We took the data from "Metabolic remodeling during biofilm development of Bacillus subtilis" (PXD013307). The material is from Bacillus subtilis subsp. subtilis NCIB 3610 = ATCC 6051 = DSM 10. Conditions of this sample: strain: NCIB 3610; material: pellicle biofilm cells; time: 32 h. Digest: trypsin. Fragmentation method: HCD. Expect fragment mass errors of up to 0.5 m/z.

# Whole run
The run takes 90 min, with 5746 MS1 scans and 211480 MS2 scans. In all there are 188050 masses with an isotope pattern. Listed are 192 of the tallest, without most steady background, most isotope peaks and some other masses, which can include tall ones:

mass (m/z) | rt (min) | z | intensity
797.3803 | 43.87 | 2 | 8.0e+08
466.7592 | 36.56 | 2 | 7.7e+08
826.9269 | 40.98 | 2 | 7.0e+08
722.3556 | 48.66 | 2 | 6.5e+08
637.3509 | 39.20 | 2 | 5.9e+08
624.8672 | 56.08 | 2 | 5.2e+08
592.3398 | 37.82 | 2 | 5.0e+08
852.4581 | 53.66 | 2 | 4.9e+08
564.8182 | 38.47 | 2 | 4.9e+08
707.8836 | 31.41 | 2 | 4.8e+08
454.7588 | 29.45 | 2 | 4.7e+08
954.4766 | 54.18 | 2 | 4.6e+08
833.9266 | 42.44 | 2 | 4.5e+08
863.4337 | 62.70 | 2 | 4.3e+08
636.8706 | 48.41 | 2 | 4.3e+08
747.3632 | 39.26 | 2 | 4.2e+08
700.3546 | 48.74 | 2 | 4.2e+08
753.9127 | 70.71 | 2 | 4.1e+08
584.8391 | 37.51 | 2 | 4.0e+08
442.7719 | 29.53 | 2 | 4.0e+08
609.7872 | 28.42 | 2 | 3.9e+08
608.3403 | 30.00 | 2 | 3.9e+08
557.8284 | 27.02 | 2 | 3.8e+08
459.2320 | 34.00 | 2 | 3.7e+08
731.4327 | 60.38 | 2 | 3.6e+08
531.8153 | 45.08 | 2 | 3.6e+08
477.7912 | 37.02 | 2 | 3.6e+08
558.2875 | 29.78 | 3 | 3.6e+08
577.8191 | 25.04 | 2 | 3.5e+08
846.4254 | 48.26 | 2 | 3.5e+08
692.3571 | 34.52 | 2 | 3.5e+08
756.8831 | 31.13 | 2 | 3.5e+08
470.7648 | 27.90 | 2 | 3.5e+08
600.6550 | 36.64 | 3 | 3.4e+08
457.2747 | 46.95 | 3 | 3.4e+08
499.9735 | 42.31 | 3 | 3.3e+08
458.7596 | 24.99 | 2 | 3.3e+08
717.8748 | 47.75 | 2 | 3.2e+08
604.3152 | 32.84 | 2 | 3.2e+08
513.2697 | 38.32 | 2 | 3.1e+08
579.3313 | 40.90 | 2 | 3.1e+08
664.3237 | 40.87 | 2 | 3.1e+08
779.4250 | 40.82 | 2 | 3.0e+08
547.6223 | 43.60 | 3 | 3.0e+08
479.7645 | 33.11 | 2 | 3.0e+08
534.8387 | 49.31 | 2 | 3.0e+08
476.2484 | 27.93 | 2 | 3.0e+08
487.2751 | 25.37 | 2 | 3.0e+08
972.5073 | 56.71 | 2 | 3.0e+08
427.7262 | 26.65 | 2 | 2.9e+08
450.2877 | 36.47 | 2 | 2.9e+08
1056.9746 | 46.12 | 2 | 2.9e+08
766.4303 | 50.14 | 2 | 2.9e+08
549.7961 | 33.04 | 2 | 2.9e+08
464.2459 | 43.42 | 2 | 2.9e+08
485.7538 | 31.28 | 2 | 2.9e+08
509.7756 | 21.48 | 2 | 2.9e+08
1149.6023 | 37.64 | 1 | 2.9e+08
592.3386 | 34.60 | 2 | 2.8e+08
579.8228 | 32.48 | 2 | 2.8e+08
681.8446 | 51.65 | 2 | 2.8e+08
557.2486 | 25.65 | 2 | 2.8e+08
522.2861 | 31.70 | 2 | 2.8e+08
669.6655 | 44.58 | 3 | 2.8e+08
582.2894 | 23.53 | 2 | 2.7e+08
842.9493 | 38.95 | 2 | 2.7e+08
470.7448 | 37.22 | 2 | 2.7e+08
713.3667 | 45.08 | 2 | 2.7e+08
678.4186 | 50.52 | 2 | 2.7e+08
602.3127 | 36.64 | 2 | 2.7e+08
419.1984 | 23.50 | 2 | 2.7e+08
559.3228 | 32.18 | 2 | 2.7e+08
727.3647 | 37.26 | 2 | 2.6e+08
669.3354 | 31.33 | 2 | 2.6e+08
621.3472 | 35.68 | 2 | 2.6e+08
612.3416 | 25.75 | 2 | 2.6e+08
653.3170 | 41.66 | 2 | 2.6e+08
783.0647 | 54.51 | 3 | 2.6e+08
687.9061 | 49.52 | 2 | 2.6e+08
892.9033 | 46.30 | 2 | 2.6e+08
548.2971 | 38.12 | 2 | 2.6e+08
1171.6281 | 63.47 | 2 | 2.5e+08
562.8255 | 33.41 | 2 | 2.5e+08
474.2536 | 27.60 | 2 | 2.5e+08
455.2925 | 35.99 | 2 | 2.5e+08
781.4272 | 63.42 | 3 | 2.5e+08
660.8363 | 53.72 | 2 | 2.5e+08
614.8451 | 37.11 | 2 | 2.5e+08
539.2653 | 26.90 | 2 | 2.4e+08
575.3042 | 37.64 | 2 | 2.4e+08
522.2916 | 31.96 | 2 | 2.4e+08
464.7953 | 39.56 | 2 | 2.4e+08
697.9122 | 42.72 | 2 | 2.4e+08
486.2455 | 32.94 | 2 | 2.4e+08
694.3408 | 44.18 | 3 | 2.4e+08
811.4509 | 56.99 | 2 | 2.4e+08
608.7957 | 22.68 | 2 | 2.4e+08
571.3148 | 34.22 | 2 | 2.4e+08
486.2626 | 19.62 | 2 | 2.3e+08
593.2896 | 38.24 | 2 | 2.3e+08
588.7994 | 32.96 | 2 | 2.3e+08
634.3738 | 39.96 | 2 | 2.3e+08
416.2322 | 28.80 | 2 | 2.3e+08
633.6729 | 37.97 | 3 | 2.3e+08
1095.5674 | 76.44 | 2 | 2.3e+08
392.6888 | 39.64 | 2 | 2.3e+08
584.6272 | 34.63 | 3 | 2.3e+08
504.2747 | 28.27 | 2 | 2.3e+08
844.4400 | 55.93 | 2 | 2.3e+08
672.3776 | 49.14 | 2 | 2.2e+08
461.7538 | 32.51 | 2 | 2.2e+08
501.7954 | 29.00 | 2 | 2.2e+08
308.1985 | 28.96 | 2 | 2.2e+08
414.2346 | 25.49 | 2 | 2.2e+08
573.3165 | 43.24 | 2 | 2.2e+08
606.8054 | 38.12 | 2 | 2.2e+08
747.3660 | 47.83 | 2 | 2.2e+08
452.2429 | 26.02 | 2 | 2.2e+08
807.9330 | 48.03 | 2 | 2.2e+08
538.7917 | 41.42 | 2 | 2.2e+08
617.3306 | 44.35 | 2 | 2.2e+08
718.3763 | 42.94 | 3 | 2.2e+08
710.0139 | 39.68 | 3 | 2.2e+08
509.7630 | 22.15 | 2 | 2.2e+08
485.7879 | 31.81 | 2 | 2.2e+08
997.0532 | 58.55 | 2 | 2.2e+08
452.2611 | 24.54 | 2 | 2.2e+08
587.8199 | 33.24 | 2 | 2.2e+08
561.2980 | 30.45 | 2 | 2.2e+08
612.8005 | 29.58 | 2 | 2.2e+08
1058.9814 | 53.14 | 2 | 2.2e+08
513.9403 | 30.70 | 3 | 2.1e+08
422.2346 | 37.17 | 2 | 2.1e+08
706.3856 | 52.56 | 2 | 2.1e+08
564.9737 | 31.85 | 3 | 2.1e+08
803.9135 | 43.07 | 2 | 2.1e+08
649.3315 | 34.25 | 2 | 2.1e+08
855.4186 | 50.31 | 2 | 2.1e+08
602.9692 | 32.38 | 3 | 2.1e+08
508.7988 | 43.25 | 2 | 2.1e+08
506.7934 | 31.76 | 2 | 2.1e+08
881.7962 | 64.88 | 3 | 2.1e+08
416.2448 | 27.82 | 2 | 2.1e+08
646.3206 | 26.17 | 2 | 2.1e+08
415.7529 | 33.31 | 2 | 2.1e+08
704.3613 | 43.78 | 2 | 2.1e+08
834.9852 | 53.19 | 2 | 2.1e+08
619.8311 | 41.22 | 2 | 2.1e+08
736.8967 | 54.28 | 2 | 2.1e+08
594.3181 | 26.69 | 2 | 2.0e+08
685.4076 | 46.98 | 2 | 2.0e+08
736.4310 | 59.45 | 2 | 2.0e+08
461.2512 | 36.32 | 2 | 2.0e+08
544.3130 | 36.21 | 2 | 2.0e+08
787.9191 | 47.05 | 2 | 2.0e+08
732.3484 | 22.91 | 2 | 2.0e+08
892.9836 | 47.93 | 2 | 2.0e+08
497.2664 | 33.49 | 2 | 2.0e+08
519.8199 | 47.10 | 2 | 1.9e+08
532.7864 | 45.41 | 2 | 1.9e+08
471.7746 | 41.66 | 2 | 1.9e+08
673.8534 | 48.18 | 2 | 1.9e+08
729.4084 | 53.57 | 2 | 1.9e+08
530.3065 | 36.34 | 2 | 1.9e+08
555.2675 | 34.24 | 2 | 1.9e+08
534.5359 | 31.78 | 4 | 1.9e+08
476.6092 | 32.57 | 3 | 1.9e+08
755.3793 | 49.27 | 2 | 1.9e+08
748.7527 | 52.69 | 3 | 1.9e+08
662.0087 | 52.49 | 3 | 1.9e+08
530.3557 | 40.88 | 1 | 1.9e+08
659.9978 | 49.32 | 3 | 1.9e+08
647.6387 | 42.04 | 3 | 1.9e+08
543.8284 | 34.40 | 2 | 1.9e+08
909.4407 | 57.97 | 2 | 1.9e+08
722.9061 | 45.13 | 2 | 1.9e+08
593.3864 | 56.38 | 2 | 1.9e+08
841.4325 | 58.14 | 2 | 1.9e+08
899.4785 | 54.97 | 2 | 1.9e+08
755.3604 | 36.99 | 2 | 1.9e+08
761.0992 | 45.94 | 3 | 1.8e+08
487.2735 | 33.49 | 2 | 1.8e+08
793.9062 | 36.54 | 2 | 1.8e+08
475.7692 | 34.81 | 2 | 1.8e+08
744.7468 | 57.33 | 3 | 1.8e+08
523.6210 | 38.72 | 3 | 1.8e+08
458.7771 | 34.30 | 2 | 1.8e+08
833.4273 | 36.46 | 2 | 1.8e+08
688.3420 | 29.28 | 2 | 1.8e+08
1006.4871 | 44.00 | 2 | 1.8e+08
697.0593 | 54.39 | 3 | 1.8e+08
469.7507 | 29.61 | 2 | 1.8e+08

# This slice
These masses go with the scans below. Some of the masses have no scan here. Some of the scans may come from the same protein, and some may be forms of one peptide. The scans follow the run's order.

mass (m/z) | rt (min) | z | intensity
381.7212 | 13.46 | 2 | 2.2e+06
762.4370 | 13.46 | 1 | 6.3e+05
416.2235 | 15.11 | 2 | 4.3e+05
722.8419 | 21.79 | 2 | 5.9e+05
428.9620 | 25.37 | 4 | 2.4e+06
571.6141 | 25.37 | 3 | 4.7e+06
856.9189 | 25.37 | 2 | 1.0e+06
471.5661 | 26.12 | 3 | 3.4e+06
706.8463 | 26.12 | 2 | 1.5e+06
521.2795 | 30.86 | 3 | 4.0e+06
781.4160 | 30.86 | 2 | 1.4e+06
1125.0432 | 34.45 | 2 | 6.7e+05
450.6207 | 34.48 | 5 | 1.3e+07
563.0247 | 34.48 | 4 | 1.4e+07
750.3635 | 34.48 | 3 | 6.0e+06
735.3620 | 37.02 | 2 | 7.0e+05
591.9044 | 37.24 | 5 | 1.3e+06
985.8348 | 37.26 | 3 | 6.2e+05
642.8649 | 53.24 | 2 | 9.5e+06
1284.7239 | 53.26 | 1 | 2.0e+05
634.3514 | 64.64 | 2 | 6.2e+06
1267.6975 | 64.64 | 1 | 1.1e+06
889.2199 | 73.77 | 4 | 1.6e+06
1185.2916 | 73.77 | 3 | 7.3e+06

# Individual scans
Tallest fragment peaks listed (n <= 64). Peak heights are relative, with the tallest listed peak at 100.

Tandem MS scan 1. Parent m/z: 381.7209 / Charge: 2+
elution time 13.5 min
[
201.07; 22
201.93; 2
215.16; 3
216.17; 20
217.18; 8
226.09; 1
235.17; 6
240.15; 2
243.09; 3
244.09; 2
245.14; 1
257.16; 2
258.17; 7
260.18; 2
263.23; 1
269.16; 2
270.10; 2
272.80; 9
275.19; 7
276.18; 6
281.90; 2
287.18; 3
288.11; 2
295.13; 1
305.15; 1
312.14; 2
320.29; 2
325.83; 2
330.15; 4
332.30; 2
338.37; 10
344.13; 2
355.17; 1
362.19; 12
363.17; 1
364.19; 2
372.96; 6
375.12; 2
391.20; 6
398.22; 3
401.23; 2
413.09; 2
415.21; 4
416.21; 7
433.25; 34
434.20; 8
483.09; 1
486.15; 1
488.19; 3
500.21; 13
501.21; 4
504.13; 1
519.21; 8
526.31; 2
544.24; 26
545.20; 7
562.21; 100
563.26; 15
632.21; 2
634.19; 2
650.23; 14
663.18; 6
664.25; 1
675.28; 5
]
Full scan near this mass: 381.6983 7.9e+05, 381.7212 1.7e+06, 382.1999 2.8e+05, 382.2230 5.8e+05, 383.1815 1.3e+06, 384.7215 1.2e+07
Ions assigned: 275.19 [y2]; 362.19 [y3]; 433.25 [y4]; 562.21 [y5]; 675.28 [y6]; 338.37 [y6(2+)]; 201.07 [b2]; 330.15 [b3]; 488.19 [b5]; 257.16 [y2-H2O]; 258.17 [y2-NH3]; 415.21 [y4-H2O]; 416.21 [y4-NH3]; 544.24 [y5-H2O]; 272.80 [y5-H2O(2+)]; 363.17 [y3 M+1]; 434.20 [y4 M+1]; 563.26 [y5 M+1]
Best candidate: SLEASKK
Conf.: 0.99
Also possible: nothing close

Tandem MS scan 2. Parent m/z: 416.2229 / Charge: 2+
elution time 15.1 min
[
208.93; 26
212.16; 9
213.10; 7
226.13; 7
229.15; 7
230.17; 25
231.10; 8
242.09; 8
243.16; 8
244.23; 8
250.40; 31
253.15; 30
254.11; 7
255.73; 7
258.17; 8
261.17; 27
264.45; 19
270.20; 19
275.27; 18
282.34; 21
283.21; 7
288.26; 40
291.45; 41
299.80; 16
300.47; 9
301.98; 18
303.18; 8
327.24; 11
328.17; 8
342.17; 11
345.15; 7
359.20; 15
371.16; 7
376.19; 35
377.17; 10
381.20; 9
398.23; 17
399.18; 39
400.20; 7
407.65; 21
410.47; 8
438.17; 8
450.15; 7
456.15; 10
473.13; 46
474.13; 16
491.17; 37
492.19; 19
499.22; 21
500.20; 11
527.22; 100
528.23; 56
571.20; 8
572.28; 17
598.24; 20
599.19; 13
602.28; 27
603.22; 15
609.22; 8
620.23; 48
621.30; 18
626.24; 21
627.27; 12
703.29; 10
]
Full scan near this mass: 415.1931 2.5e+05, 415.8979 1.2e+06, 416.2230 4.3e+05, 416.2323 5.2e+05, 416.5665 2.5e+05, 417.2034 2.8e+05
Ions assigned: 261.17 [y2]; 376.19 [y3]; 473.13 [y4]; 572.28 [y5]; 703.29 [y6]; 359.20 [b3]; 571.20 [b5]; 242.09 [b2-H2O]; 342.17 [b3-NH3]; 438.17 [b4-H2O]; 456.15 [b4 or y4-NH3]; 377.17 [y3 M+1]; 474.13 [y4 M+1]
Best candidate: KMVPDNK
Conf.: 0.85
Also possible: anything else - 0.15

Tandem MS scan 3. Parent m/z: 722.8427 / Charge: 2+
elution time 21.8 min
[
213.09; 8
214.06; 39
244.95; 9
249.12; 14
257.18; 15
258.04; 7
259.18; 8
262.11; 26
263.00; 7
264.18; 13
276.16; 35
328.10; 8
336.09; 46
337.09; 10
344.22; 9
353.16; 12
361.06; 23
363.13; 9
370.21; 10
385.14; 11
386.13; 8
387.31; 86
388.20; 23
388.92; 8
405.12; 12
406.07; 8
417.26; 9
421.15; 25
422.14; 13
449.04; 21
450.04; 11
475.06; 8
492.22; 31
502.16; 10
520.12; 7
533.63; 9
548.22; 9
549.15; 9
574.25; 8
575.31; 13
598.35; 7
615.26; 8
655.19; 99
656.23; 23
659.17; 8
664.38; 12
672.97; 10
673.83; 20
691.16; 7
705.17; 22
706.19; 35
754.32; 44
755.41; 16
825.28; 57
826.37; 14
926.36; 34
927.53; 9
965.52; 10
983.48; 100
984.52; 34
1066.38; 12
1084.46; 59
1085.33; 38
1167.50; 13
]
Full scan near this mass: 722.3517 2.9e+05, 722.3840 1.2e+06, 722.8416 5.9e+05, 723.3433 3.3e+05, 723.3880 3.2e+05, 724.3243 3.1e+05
Ions assigned: 276.16 [y2]; 405.12 [y3]; 492.22 [y4]; 655.19 [y5]; 754.32 [y6]; 825.28 [y7]; 926.36 [y8]; 983.48 [y9]; 1084.46 [y10]; 214.06 [b2]; 361.06 [b3]; 691.16 [b7]; 259.18 [y2-NH3]; 475.06 [y4-NH3]; 502.16 [b5-NH3]; 656.23 [y5 M+1]; 755.41 [y6 M+1]; 826.37 [y7 M+1]; 927.53 [y8 M+1]; 984.52 [y9 M+1]; 1085.33 [y10 M+1]
Best candidate: VNM[Oxidation]TGTAVYSETR
Conf.: 0.99
Also possible: nothing close

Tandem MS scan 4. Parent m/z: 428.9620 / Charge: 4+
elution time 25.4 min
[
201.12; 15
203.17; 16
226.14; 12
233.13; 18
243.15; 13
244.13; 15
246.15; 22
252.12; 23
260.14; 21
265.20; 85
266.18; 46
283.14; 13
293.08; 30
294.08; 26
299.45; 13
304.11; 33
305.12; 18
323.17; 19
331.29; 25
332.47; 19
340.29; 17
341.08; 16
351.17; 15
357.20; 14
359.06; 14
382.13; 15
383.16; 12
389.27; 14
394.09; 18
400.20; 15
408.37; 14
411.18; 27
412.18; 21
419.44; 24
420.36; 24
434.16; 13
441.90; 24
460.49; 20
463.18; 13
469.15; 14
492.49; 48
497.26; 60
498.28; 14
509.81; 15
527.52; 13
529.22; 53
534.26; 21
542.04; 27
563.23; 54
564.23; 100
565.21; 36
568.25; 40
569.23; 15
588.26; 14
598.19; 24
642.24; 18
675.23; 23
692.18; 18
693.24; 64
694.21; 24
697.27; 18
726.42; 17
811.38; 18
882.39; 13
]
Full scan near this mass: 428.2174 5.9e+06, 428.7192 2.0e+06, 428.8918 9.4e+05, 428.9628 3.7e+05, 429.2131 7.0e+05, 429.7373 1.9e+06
Ions assigned: 246.15 [y2]; 497.26 [y5]; 568.25 [y6]; 697.27 [y7]; 811.38 [y8]; 400.20 [b4]; 529.22 [b5]; 265.20 [b5(2+)]; 642.24 [b6]; 283.14 [b3-H2O]; 382.13 [b4-H2O]; 564.23 [b10-H2O(2+)]; 498.28 [y5 M+1]; 569.23 [y6 M+1]
Best candidate: DGKVEIEMNEAGGHVK
Conf.: 0.99
Also possible: nothing close

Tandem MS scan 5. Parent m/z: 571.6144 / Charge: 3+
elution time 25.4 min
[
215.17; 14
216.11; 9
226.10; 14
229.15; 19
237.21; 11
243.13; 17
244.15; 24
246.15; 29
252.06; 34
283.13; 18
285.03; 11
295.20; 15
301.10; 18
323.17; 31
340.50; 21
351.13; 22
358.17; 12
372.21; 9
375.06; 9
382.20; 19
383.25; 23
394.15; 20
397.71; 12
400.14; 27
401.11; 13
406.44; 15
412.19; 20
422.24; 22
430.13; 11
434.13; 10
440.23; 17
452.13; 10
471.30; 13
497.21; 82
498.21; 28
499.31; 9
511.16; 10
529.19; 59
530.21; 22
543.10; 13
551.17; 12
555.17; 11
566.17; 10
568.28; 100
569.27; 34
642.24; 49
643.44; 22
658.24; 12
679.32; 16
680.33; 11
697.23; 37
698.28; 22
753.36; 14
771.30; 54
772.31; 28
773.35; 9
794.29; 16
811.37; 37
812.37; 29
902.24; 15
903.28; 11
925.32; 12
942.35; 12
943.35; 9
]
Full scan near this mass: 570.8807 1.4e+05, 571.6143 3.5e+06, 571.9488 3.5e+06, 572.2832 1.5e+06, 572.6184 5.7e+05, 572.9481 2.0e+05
The same neutral mass as scan 4, in a different charge state and at about the same time. Recurring here: that scan's b4, b5, b6, y2, y5, y6, y7 and y8.
Ions assigned: 246.15 [y2]; 383.25 [y3]; 440.23 [y4]; 497.21 [y5]; 568.28 [y6]; 697.23 [y7]; 811.37 [y8]; 406.44 [y8(2+)]; 942.35 [y9]; 301.10 [b3]; 400.14 [b4]; 529.19 [b5]; 642.24 [b6]; 771.30 [b7]; 452.13 [b8(2+)]; 679.32 [y7-H2O]; 511.16 [b5-H2O]; 753.36 [b7-H2O]; 498.21 [y5 M+1]; 530.21 [b5 M+1]; 569.27 [y6 M+1]; 772.31 [b7 M+1]; 943.35 [y9 M+1]
Best candidate: DGKVEIEMNEAGGHVK
Conf.: 0.99
Also possible: nothing close

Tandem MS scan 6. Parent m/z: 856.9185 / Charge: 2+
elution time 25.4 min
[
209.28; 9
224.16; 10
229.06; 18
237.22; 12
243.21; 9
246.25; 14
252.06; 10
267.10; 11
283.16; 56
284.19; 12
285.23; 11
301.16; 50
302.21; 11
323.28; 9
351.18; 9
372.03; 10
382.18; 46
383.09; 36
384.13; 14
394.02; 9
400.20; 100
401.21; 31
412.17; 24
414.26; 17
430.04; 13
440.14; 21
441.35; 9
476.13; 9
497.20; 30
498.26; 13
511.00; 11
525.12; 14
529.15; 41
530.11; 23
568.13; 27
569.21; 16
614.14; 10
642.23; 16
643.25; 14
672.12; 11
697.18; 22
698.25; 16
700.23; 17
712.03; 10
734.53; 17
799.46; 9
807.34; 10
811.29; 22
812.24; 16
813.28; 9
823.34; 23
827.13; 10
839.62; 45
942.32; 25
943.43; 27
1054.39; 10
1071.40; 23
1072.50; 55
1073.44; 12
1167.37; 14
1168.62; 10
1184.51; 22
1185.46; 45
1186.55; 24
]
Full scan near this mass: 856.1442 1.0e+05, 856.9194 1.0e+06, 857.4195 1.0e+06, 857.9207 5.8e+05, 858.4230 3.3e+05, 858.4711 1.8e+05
Same neutral mass as scan 5, at another charge and at about the same time. Shared peaks include that scan's b5, b6, y4, y5, y6, y7, y8 and y9.
Ions assigned: 440.14 [y4]; 497.20 [y5]; 568.13 [y6]; 697.18 [y7]; 811.29 [y8]; 942.32 [y9]; 1071.40 [y10]; 1184.51 [y11]; 799.46 [y15(2+)]; 301.16 [b3]; 400.20 [b4]; 529.15 [b5]; 642.23 [b6]; 229.06 [y2-NH3]; 1054.39 [y10-NH3]; 283.16 [b3-H2O]; 382.18 [b4-H2O]; 372.03 [a4]; 401.21 [b4 M+1]; 498.26 [y5 M+1]
Best candidate: DGKVEIEMNEAGGHVK
Conf.: 0.99
Also possible: nothing close

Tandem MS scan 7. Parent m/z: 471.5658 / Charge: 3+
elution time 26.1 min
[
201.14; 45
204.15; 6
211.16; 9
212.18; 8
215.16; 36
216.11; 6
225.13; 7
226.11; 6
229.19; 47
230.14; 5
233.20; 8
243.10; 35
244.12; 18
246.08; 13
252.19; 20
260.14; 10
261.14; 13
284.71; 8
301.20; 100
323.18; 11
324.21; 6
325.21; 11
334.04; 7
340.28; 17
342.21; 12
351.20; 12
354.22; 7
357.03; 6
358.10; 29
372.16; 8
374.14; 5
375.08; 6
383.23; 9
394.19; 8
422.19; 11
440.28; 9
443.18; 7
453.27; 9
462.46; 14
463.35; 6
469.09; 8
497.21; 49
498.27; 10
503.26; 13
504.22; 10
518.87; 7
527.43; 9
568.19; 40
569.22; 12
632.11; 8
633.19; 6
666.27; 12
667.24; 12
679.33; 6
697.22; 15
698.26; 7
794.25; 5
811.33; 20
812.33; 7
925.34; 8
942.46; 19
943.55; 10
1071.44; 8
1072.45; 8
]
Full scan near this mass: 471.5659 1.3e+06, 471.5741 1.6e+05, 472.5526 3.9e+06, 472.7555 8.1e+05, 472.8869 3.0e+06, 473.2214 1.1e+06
Against scan 4, this peptide measures about 300.14 Da lighter. Recurring here: scan 4's y2, y5, y6, y7 and y8. Shifted by that mass: scan 4's b5 to 229.19 (b2 here), b6 to 342.21 (b3 here).
Ions assigned: 246.08 [y2]; 383.23 [y3]; 440.28 [y4]; 497.21 [y5]; 568.19 [y6]; 284.71 [y6(2+)]; 697.22 [y7]; 233.20 [y7(3+)]; 811.33 [y8]; 942.46 [y9]; 1071.44 [y10]; 358.10 [y10(3+)]; 229.19 [b2]; 342.21 [b3]; 422.19 [y4-H2O]; 679.33 [y7-H2O]; 340.28 [y7-H2O(2+)]; 211.16 [b2-H2O]; 453.27 [b4-H2O]; 201.14 [a2]; 443.18 [a4]; 498.27 [y5 M+1]; 569.22 [y6 M+1]; 812.33 [y8 M+1]; 943.55 [y9 M+1]
Best candidate: VEIEMNEAGGHVK
Conf.: 0.99
Also possible: nothing close

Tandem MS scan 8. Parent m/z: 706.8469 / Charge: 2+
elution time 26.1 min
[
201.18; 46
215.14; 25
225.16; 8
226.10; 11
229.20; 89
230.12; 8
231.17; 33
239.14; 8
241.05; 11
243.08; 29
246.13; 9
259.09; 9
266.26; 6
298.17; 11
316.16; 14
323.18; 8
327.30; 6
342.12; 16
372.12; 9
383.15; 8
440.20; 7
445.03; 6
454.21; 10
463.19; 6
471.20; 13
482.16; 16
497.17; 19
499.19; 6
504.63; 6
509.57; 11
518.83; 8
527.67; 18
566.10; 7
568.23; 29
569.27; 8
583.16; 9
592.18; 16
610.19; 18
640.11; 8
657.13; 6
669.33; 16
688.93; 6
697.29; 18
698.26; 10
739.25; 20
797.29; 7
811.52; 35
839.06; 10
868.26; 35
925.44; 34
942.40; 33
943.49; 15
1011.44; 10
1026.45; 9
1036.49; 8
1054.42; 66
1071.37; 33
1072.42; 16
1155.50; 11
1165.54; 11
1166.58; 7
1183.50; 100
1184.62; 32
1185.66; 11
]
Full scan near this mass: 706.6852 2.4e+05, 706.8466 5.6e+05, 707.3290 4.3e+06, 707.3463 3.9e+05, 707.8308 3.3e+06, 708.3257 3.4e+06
Same neutral mass as scan 7, at another charge and at about the same time. Shared peaks include scan 7's y3, y4, y5, y6, y7, y8, y9 and y10.
Ions assigned: 246.13 [y2]; 383.15 [y3]; 440.20 [y4]; 497.17 [y5]; 568.23 [y6]; 697.29 [y7]; 811.52 [y8]; 942.40 [y9]; 1071.37 [y10]; 657.13 [y12(2+)]; 229.20 [b2]; 342.12 [b3]; 471.20 [b4]; 1054.42 [y10-NH3]; 201.18 [a2]; 569.27 [y6 M+1]; 943.49 [y9 M+1]; 1072.42 [y10 M+1]
Best candidate: VEIEMNEAGGHVK
Conf.: 0.99
Also possible: nothing close

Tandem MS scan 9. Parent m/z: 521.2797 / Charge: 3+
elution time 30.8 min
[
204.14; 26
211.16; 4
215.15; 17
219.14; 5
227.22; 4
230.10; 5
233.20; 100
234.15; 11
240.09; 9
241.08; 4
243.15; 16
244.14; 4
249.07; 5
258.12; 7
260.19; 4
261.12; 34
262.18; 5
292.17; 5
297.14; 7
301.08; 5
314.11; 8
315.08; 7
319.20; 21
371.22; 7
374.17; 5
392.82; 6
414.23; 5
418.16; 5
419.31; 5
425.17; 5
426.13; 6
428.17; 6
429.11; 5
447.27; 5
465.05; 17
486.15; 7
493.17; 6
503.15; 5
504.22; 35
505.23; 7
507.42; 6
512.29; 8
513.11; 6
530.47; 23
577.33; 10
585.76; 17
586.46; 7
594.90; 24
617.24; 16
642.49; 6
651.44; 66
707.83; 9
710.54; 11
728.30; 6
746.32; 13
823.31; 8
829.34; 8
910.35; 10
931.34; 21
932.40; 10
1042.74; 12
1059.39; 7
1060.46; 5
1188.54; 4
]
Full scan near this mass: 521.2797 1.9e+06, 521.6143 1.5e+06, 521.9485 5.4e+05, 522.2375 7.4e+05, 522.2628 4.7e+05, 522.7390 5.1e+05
Ions assigned: 204.14 [y2]; 319.20 [y3]; 447.27 [y4]; 504.22 [y5]; 617.24 [y6]; 746.32 [y7]; 931.34 [y9]; 1059.39 [y10]; 530.47 [y10(2+)]; 1188.54 [y11]; 594.90 [y11(2+)]; 651.44 [y12(2+)]; 707.83 [y13(2+)]; 261.12 [b2]; 374.17 [b3]; 503.15 [b4]; 301.08 [y3-H2O]; 585.76 [y11-H2O(2+)]; 243.15 [b2-H2O]; 233.20 [a2]; 505.23 [y5 M+1]; 932.40 [y9 M+1]; 1060.46 [y10 M+1]
Best candidate: FIIEQGQEIGKDGK
Conf.: 0.99
Also possible: nothing close

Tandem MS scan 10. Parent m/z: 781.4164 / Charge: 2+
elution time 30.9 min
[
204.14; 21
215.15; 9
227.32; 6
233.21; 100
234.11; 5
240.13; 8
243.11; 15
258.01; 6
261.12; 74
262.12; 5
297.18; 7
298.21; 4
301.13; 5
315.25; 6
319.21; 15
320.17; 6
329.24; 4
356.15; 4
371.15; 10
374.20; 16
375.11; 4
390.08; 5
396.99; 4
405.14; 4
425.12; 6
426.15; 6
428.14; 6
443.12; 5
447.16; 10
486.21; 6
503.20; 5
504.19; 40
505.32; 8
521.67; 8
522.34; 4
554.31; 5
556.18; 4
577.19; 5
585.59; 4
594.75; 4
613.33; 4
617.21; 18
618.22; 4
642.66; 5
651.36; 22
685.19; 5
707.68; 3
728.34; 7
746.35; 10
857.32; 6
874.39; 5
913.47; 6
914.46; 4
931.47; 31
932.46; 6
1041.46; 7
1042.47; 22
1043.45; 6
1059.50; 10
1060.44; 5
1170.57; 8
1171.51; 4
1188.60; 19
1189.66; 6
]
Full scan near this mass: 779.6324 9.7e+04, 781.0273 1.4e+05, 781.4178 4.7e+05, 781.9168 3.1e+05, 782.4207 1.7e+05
The same neutral mass as scan 9, in a different charge state and at about the same time. Recurring here: scan 9's y5, y6, y7, y9, y10, y11, y11(2+) and y12(2+).
Ions assigned: 204.14 [y2]; 319.21 [y3]; 447.16 [y4]; 504.19 [y5]; 617.21 [y6]; 746.35 [y7]; 874.39 [y8]; 931.47 [y9]; 1059.50 [y10]; 1188.60 [y11]; 594.75 [y11(2+)]; 651.36 [y12(2+)]; 261.12 [b2]; 374.20 [b3]; 503.20 [b4]; 301.13 [y3-H2O]; 728.34 [y7-H2O]; 857.32 [y8-NH3]; 913.47 [y9-H2O]; 1042.47 [y10-NH3]; 1170.57 [y11-H2O]; 243.11 [b2-H2O]; 356.15 [b3-H2O]; 613.33 [b5-H2O]; 233.21 [a2]; 375.11 [b3 M+1]; 505.32 [y5 M+1]; 618.22 [y6 M+1]; 932.46 [y9 M+1]; 1043.45 [y10-NH3 M+1]; 1060.44 [y10 M+1]; 1189.66 [y11 M+1]
Best candidate: FIIEQGQEIGKDGK
Conf.: 0.99
Also possible: nothing close

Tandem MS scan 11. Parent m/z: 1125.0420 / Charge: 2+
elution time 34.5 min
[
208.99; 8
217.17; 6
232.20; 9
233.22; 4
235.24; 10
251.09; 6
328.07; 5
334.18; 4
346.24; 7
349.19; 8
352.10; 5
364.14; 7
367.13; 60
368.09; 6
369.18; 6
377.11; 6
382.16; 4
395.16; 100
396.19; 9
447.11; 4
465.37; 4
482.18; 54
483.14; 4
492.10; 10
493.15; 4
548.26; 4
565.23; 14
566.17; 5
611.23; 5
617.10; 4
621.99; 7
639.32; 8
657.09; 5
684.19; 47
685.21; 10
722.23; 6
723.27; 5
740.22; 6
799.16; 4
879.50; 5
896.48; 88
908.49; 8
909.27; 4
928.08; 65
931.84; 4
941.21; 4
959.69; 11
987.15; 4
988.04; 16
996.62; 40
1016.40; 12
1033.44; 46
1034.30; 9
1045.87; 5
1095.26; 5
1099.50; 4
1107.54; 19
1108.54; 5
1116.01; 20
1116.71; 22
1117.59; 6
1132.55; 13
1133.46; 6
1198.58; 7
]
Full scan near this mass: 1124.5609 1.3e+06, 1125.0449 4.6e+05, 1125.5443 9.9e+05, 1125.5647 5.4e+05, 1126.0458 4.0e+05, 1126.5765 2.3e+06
Ions assigned: 232.20 [y2]; 482.18 [y4]; 684.19 [y6]; 799.16 [y7]; 896.48 [y8]; 1033.44 [y9]; 1132.55 [y10]; 928.08 [y16(2+)]; 996.62 [y17(2+)]; 395.16 [b4]; 492.10 [b5]; 639.32 [b6]; 740.22 [b7]; 1016.40 [b9]; 352.10 [y3-NH3]; 377.11 [b4-H2O]; 722.23 [b7-H2O]; 1099.50 [b10-H2O]; 1198.58 [b11-H2O]; 367.13 [a4]; 611.23 [a6]; 1116.01 [parent-H2O(2+)]; 396.19 [b4 M+1]; 483.14 [y4 M+1]; 493.15 [b5 M+1]; 685.21 [y6 M+1]; 1034.30 [y9 M+1]; 1133.46 [y10 M+1]
Best candidate: ASVHPFTFETVHPDSDLHGR
Conf.: 0.99
Also possible: nothing close

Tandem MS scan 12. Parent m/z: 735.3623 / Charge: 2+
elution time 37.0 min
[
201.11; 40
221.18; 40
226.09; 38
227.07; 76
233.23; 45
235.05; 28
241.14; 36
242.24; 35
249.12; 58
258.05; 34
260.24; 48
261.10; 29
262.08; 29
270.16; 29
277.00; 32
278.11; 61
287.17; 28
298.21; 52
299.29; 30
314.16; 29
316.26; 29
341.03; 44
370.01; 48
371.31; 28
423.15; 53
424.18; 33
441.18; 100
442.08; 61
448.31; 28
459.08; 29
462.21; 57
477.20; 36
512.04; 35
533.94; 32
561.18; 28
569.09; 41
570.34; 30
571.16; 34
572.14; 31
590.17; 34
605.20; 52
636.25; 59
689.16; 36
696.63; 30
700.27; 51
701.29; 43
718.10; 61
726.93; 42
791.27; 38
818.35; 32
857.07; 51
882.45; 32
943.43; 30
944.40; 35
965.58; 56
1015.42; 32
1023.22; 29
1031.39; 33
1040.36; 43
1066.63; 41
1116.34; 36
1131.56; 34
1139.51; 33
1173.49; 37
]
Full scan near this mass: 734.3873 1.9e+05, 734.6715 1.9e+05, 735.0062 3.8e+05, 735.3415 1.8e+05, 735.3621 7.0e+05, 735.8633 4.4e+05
Ions assigned: 278.11 [y2]; 441.18 [y3]; 700.27 [y6]; 943.43 [y9]; 298.21 [b3]; 423.15 [y3-H2O]; 270.16 [a3]
Best candidate: PVTGTASGVMGAYMK
Conf.: 0.65
Also possible: anything else - 0.35

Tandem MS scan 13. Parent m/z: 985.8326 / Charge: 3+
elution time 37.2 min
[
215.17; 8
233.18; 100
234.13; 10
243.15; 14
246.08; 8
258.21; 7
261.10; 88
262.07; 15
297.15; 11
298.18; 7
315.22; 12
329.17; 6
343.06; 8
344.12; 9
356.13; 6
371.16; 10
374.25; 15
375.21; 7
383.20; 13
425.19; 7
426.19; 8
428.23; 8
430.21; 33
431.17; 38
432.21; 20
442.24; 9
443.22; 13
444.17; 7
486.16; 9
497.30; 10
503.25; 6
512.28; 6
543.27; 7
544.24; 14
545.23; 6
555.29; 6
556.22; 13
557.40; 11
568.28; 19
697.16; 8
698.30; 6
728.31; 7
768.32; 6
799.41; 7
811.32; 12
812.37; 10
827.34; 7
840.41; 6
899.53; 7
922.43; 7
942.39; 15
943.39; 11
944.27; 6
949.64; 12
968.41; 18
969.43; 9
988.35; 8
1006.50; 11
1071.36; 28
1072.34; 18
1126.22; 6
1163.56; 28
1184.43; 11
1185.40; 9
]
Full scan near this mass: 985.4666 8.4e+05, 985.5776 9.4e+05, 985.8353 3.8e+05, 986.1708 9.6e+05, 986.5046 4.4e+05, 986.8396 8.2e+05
Relative to scan 6, this peptide measures about 1242.65 Da heavier. Shared peaks include scan 6's y5, y6, y8, y9, y10 and y11.
Ions assigned: 246.08 [y2]; 383.20 [y3]; 497.30 [y5]; 568.28 [y6]; 811.32 [y8]; 942.39 [y9]; 1071.36 [y10]; 1184.43 [y11]; 949.64 [y18(2+)]; 1006.50 [y19(2+)]; 1163.56 [y22(2+)]; 261.10 [b2]; 374.25 [b3]; 503.25 [b4]; 356.13 [b3-H2O]; 233.18 [a2]; 943.39 [y9 M+1]; 1072.34 [y10 M+1]; 1185.40 [y11 M+1]
Best candidate: FIIEQGQEIGKDGKVEIEMNEAGGHVK
Conf.: 0.99
Also possible: nothing close

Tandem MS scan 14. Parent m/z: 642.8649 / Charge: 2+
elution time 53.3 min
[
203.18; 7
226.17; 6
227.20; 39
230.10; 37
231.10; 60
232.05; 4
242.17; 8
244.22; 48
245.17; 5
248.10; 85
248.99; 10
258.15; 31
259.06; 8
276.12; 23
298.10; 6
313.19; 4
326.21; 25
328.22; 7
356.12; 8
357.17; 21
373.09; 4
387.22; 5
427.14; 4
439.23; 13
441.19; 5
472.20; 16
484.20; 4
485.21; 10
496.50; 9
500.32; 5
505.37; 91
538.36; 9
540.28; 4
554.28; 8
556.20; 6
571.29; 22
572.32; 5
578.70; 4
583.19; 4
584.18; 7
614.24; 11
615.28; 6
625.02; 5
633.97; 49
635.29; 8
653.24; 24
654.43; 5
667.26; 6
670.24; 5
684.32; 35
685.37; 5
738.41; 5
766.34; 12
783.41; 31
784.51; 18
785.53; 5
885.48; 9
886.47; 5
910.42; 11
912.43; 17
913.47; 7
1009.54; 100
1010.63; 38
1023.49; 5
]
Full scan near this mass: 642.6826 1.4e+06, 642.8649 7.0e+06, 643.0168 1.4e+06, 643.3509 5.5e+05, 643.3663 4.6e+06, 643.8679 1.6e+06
Ions assigned: 244.22 [y2]; 357.17 [y3]; 472.20 [y4]; 571.29 [y5]; 684.32 [y6]; 783.41 [y7]; 912.43 [y8]; 1009.54 [y9]; 505.37 [y9(2+)]; 276.12 [b2]; 373.09 [b3]; 226.17 [y2-H2O]; 554.28 [y5-NH3]; 667.26 [y6-NH3]; 766.34 [y7-NH3]; 258.15 [b2-H2O]; 356.12 [b3-NH3]; 484.20 [b4-H2O]; 485.21 [b4-NH3]; 583.19 [b5-H2O]; 584.18 [b5-NH3]; 910.42 [b8-H2O]; 1023.49 [b9-H2O]; 248.10 [a2]; 633.97 [parent-H2O(2+)]; 572.32 [y5 M+1]; 685.37 [y6 M+1]; 784.51 [y7 M+1]; 913.47 [y8 M+1]; 1010.63 [y9 M+1]
Best candidate: QFPEVLVDLPK
Conf.: 0.99
Also possible: nothing close

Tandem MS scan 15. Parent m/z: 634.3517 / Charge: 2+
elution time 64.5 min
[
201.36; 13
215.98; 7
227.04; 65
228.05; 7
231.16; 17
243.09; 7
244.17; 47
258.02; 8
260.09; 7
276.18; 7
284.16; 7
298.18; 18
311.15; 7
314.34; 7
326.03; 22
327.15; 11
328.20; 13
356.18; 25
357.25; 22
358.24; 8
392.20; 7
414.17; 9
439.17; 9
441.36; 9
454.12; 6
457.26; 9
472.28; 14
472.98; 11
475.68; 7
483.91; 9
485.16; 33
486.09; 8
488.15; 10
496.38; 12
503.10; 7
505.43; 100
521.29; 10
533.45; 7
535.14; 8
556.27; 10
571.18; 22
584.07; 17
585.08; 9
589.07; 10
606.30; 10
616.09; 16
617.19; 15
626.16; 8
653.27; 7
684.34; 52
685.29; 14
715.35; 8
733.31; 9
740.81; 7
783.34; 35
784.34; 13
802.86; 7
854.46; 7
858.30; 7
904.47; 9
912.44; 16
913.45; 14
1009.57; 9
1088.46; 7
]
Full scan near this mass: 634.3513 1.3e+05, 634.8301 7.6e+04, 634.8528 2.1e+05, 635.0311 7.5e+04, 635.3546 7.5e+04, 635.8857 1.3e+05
Relative to scan 14, the neutral mass is about 17.03 Da lighter. The peaks in common include that scan's y2, y4, y5, y6, y7, y8, y9 and y9(2+). Shifted by that mass: that scan's b3 to 356.18.
Ions assigned: 244.17 [y2]; 472.28 [y4]; 571.18 [y5]; 684.34 [y6]; 783.34 [y7]; 392.20 [y7(2+)]; 912.44 [y8]; 1009.57 [y9]; 505.43 [y9(2+)]; 356.18 [b3]; 485.16 [b4]; 584.07 [b5]; 227.04 [y2-NH3]; 454.12 [y4-H2O]; 231.16 [a2]; 328.20 [a3]; 457.26 [a4 or y8(2+)]; 486.09 [b4 M+1]; 685.29 [y6 M+1]; 784.34 [y7 M+1]
Best candidate: [Gln->pyro-Glu]-QFPEVLVDLPK
Conf.: 0.99
Also possible: nothing close

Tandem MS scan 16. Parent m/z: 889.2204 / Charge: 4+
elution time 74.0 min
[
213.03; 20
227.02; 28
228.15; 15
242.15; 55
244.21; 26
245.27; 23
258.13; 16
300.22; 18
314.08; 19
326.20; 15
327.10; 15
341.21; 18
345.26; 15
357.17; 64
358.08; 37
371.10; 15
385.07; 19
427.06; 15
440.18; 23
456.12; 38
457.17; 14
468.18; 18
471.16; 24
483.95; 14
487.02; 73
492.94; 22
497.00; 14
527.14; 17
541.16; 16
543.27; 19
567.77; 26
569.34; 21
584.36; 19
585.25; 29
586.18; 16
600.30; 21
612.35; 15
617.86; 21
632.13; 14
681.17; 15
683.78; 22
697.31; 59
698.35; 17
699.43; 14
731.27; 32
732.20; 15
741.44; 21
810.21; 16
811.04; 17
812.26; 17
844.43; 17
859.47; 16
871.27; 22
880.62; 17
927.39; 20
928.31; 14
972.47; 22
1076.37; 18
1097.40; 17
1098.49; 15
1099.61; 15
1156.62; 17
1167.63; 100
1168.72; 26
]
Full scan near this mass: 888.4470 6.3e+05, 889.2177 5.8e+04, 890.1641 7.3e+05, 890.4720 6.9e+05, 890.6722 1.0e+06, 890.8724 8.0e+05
Ions assigned: 357.17 [y3]; 456.12 [y4]; 569.34 [y5]; 741.44 [y7]; 300.22 [b3]; 371.10 [b4]; 541.16 [b6]; 242.15 [y2-H2O]; 927.39 [y8 or b17(2+)]; 457.17 [y4 M+1]
Best candidate: LADALGITDEDFHEDLPIVFGSTGIWTAIVPLK
Conf.: 0.90
Also possible: nothing close

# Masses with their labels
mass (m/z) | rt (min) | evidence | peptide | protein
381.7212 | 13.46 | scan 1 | SLEASKK | yfhB
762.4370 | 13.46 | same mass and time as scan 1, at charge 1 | SLEASKK | yfhB
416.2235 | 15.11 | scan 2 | KMVPDNK | yfhB
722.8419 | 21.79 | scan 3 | VNM[Oxidation]TGTAVYSETR | yfhB
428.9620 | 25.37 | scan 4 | DGKVEIEMNEAGGHVK | yfhB
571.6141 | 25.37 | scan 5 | DGKVEIEMNEAGGHVK | yfhB
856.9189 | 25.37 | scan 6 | DGKVEIEMNEAGGHVK | yfhB
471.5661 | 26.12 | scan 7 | VEIEMNEAGGHVK | yfhB
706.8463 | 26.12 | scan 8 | VEIEMNEAGGHVK | yfhB
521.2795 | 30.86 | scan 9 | FIIEQGQEIGKDGK | yfhB
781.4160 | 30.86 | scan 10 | FIIEQGQEIGKDGK | yfhB
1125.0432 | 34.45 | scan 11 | ASVHPFTFETVHPDSDLHGR | yfhB
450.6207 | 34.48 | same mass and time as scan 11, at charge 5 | ASVHPFTFETVHPDSDLHGR | yfhB
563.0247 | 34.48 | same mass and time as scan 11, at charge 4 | ASVHPFTFETVHPDSDLHGR | yfhB
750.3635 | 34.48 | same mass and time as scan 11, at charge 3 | ASVHPFTFETVHPDSDLHGR | yfhB
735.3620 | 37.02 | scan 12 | PVTGTASGVMGAYMK (uncertain) | yfhB, if the peptide is right
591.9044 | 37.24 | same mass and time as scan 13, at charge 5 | FIIEQGQEIGKDGKVEIEMNEAGGHVK | yfhB
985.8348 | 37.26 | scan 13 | FIIEQGQEIGKDGKVEIEMNEAGGHVK | yfhB
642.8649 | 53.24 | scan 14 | QFPEVLVDLPK | yfhB
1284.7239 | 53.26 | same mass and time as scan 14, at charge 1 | QFPEVLVDLPK | yfhB
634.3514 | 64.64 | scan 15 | [Gln->pyro-Glu]-QFPEVLVDLPK | yfhB
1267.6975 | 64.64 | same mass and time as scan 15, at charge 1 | [Gln->pyro-Glu]-QFPEVLVDLPK | yfhB
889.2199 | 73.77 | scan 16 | LADALGITDEDFHEDLPIVFGSTGIWTAIVPLK | yfhB
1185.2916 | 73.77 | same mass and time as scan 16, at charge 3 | LADALGITDEDFHEDLPIVFGSTGIWTAIVPLK | yfhB

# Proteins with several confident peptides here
- Scans 1, 2, 3, 4, 5, 6, 7, 8, 9, 10, 11, 13, 14, 15 and 16: 10 peptides of Uncharacterized isomerase YfhB (yfhB, O31570). These scans cover residues 137-213 and 250-289 of its 293 residues. Scan 12 may belong here too.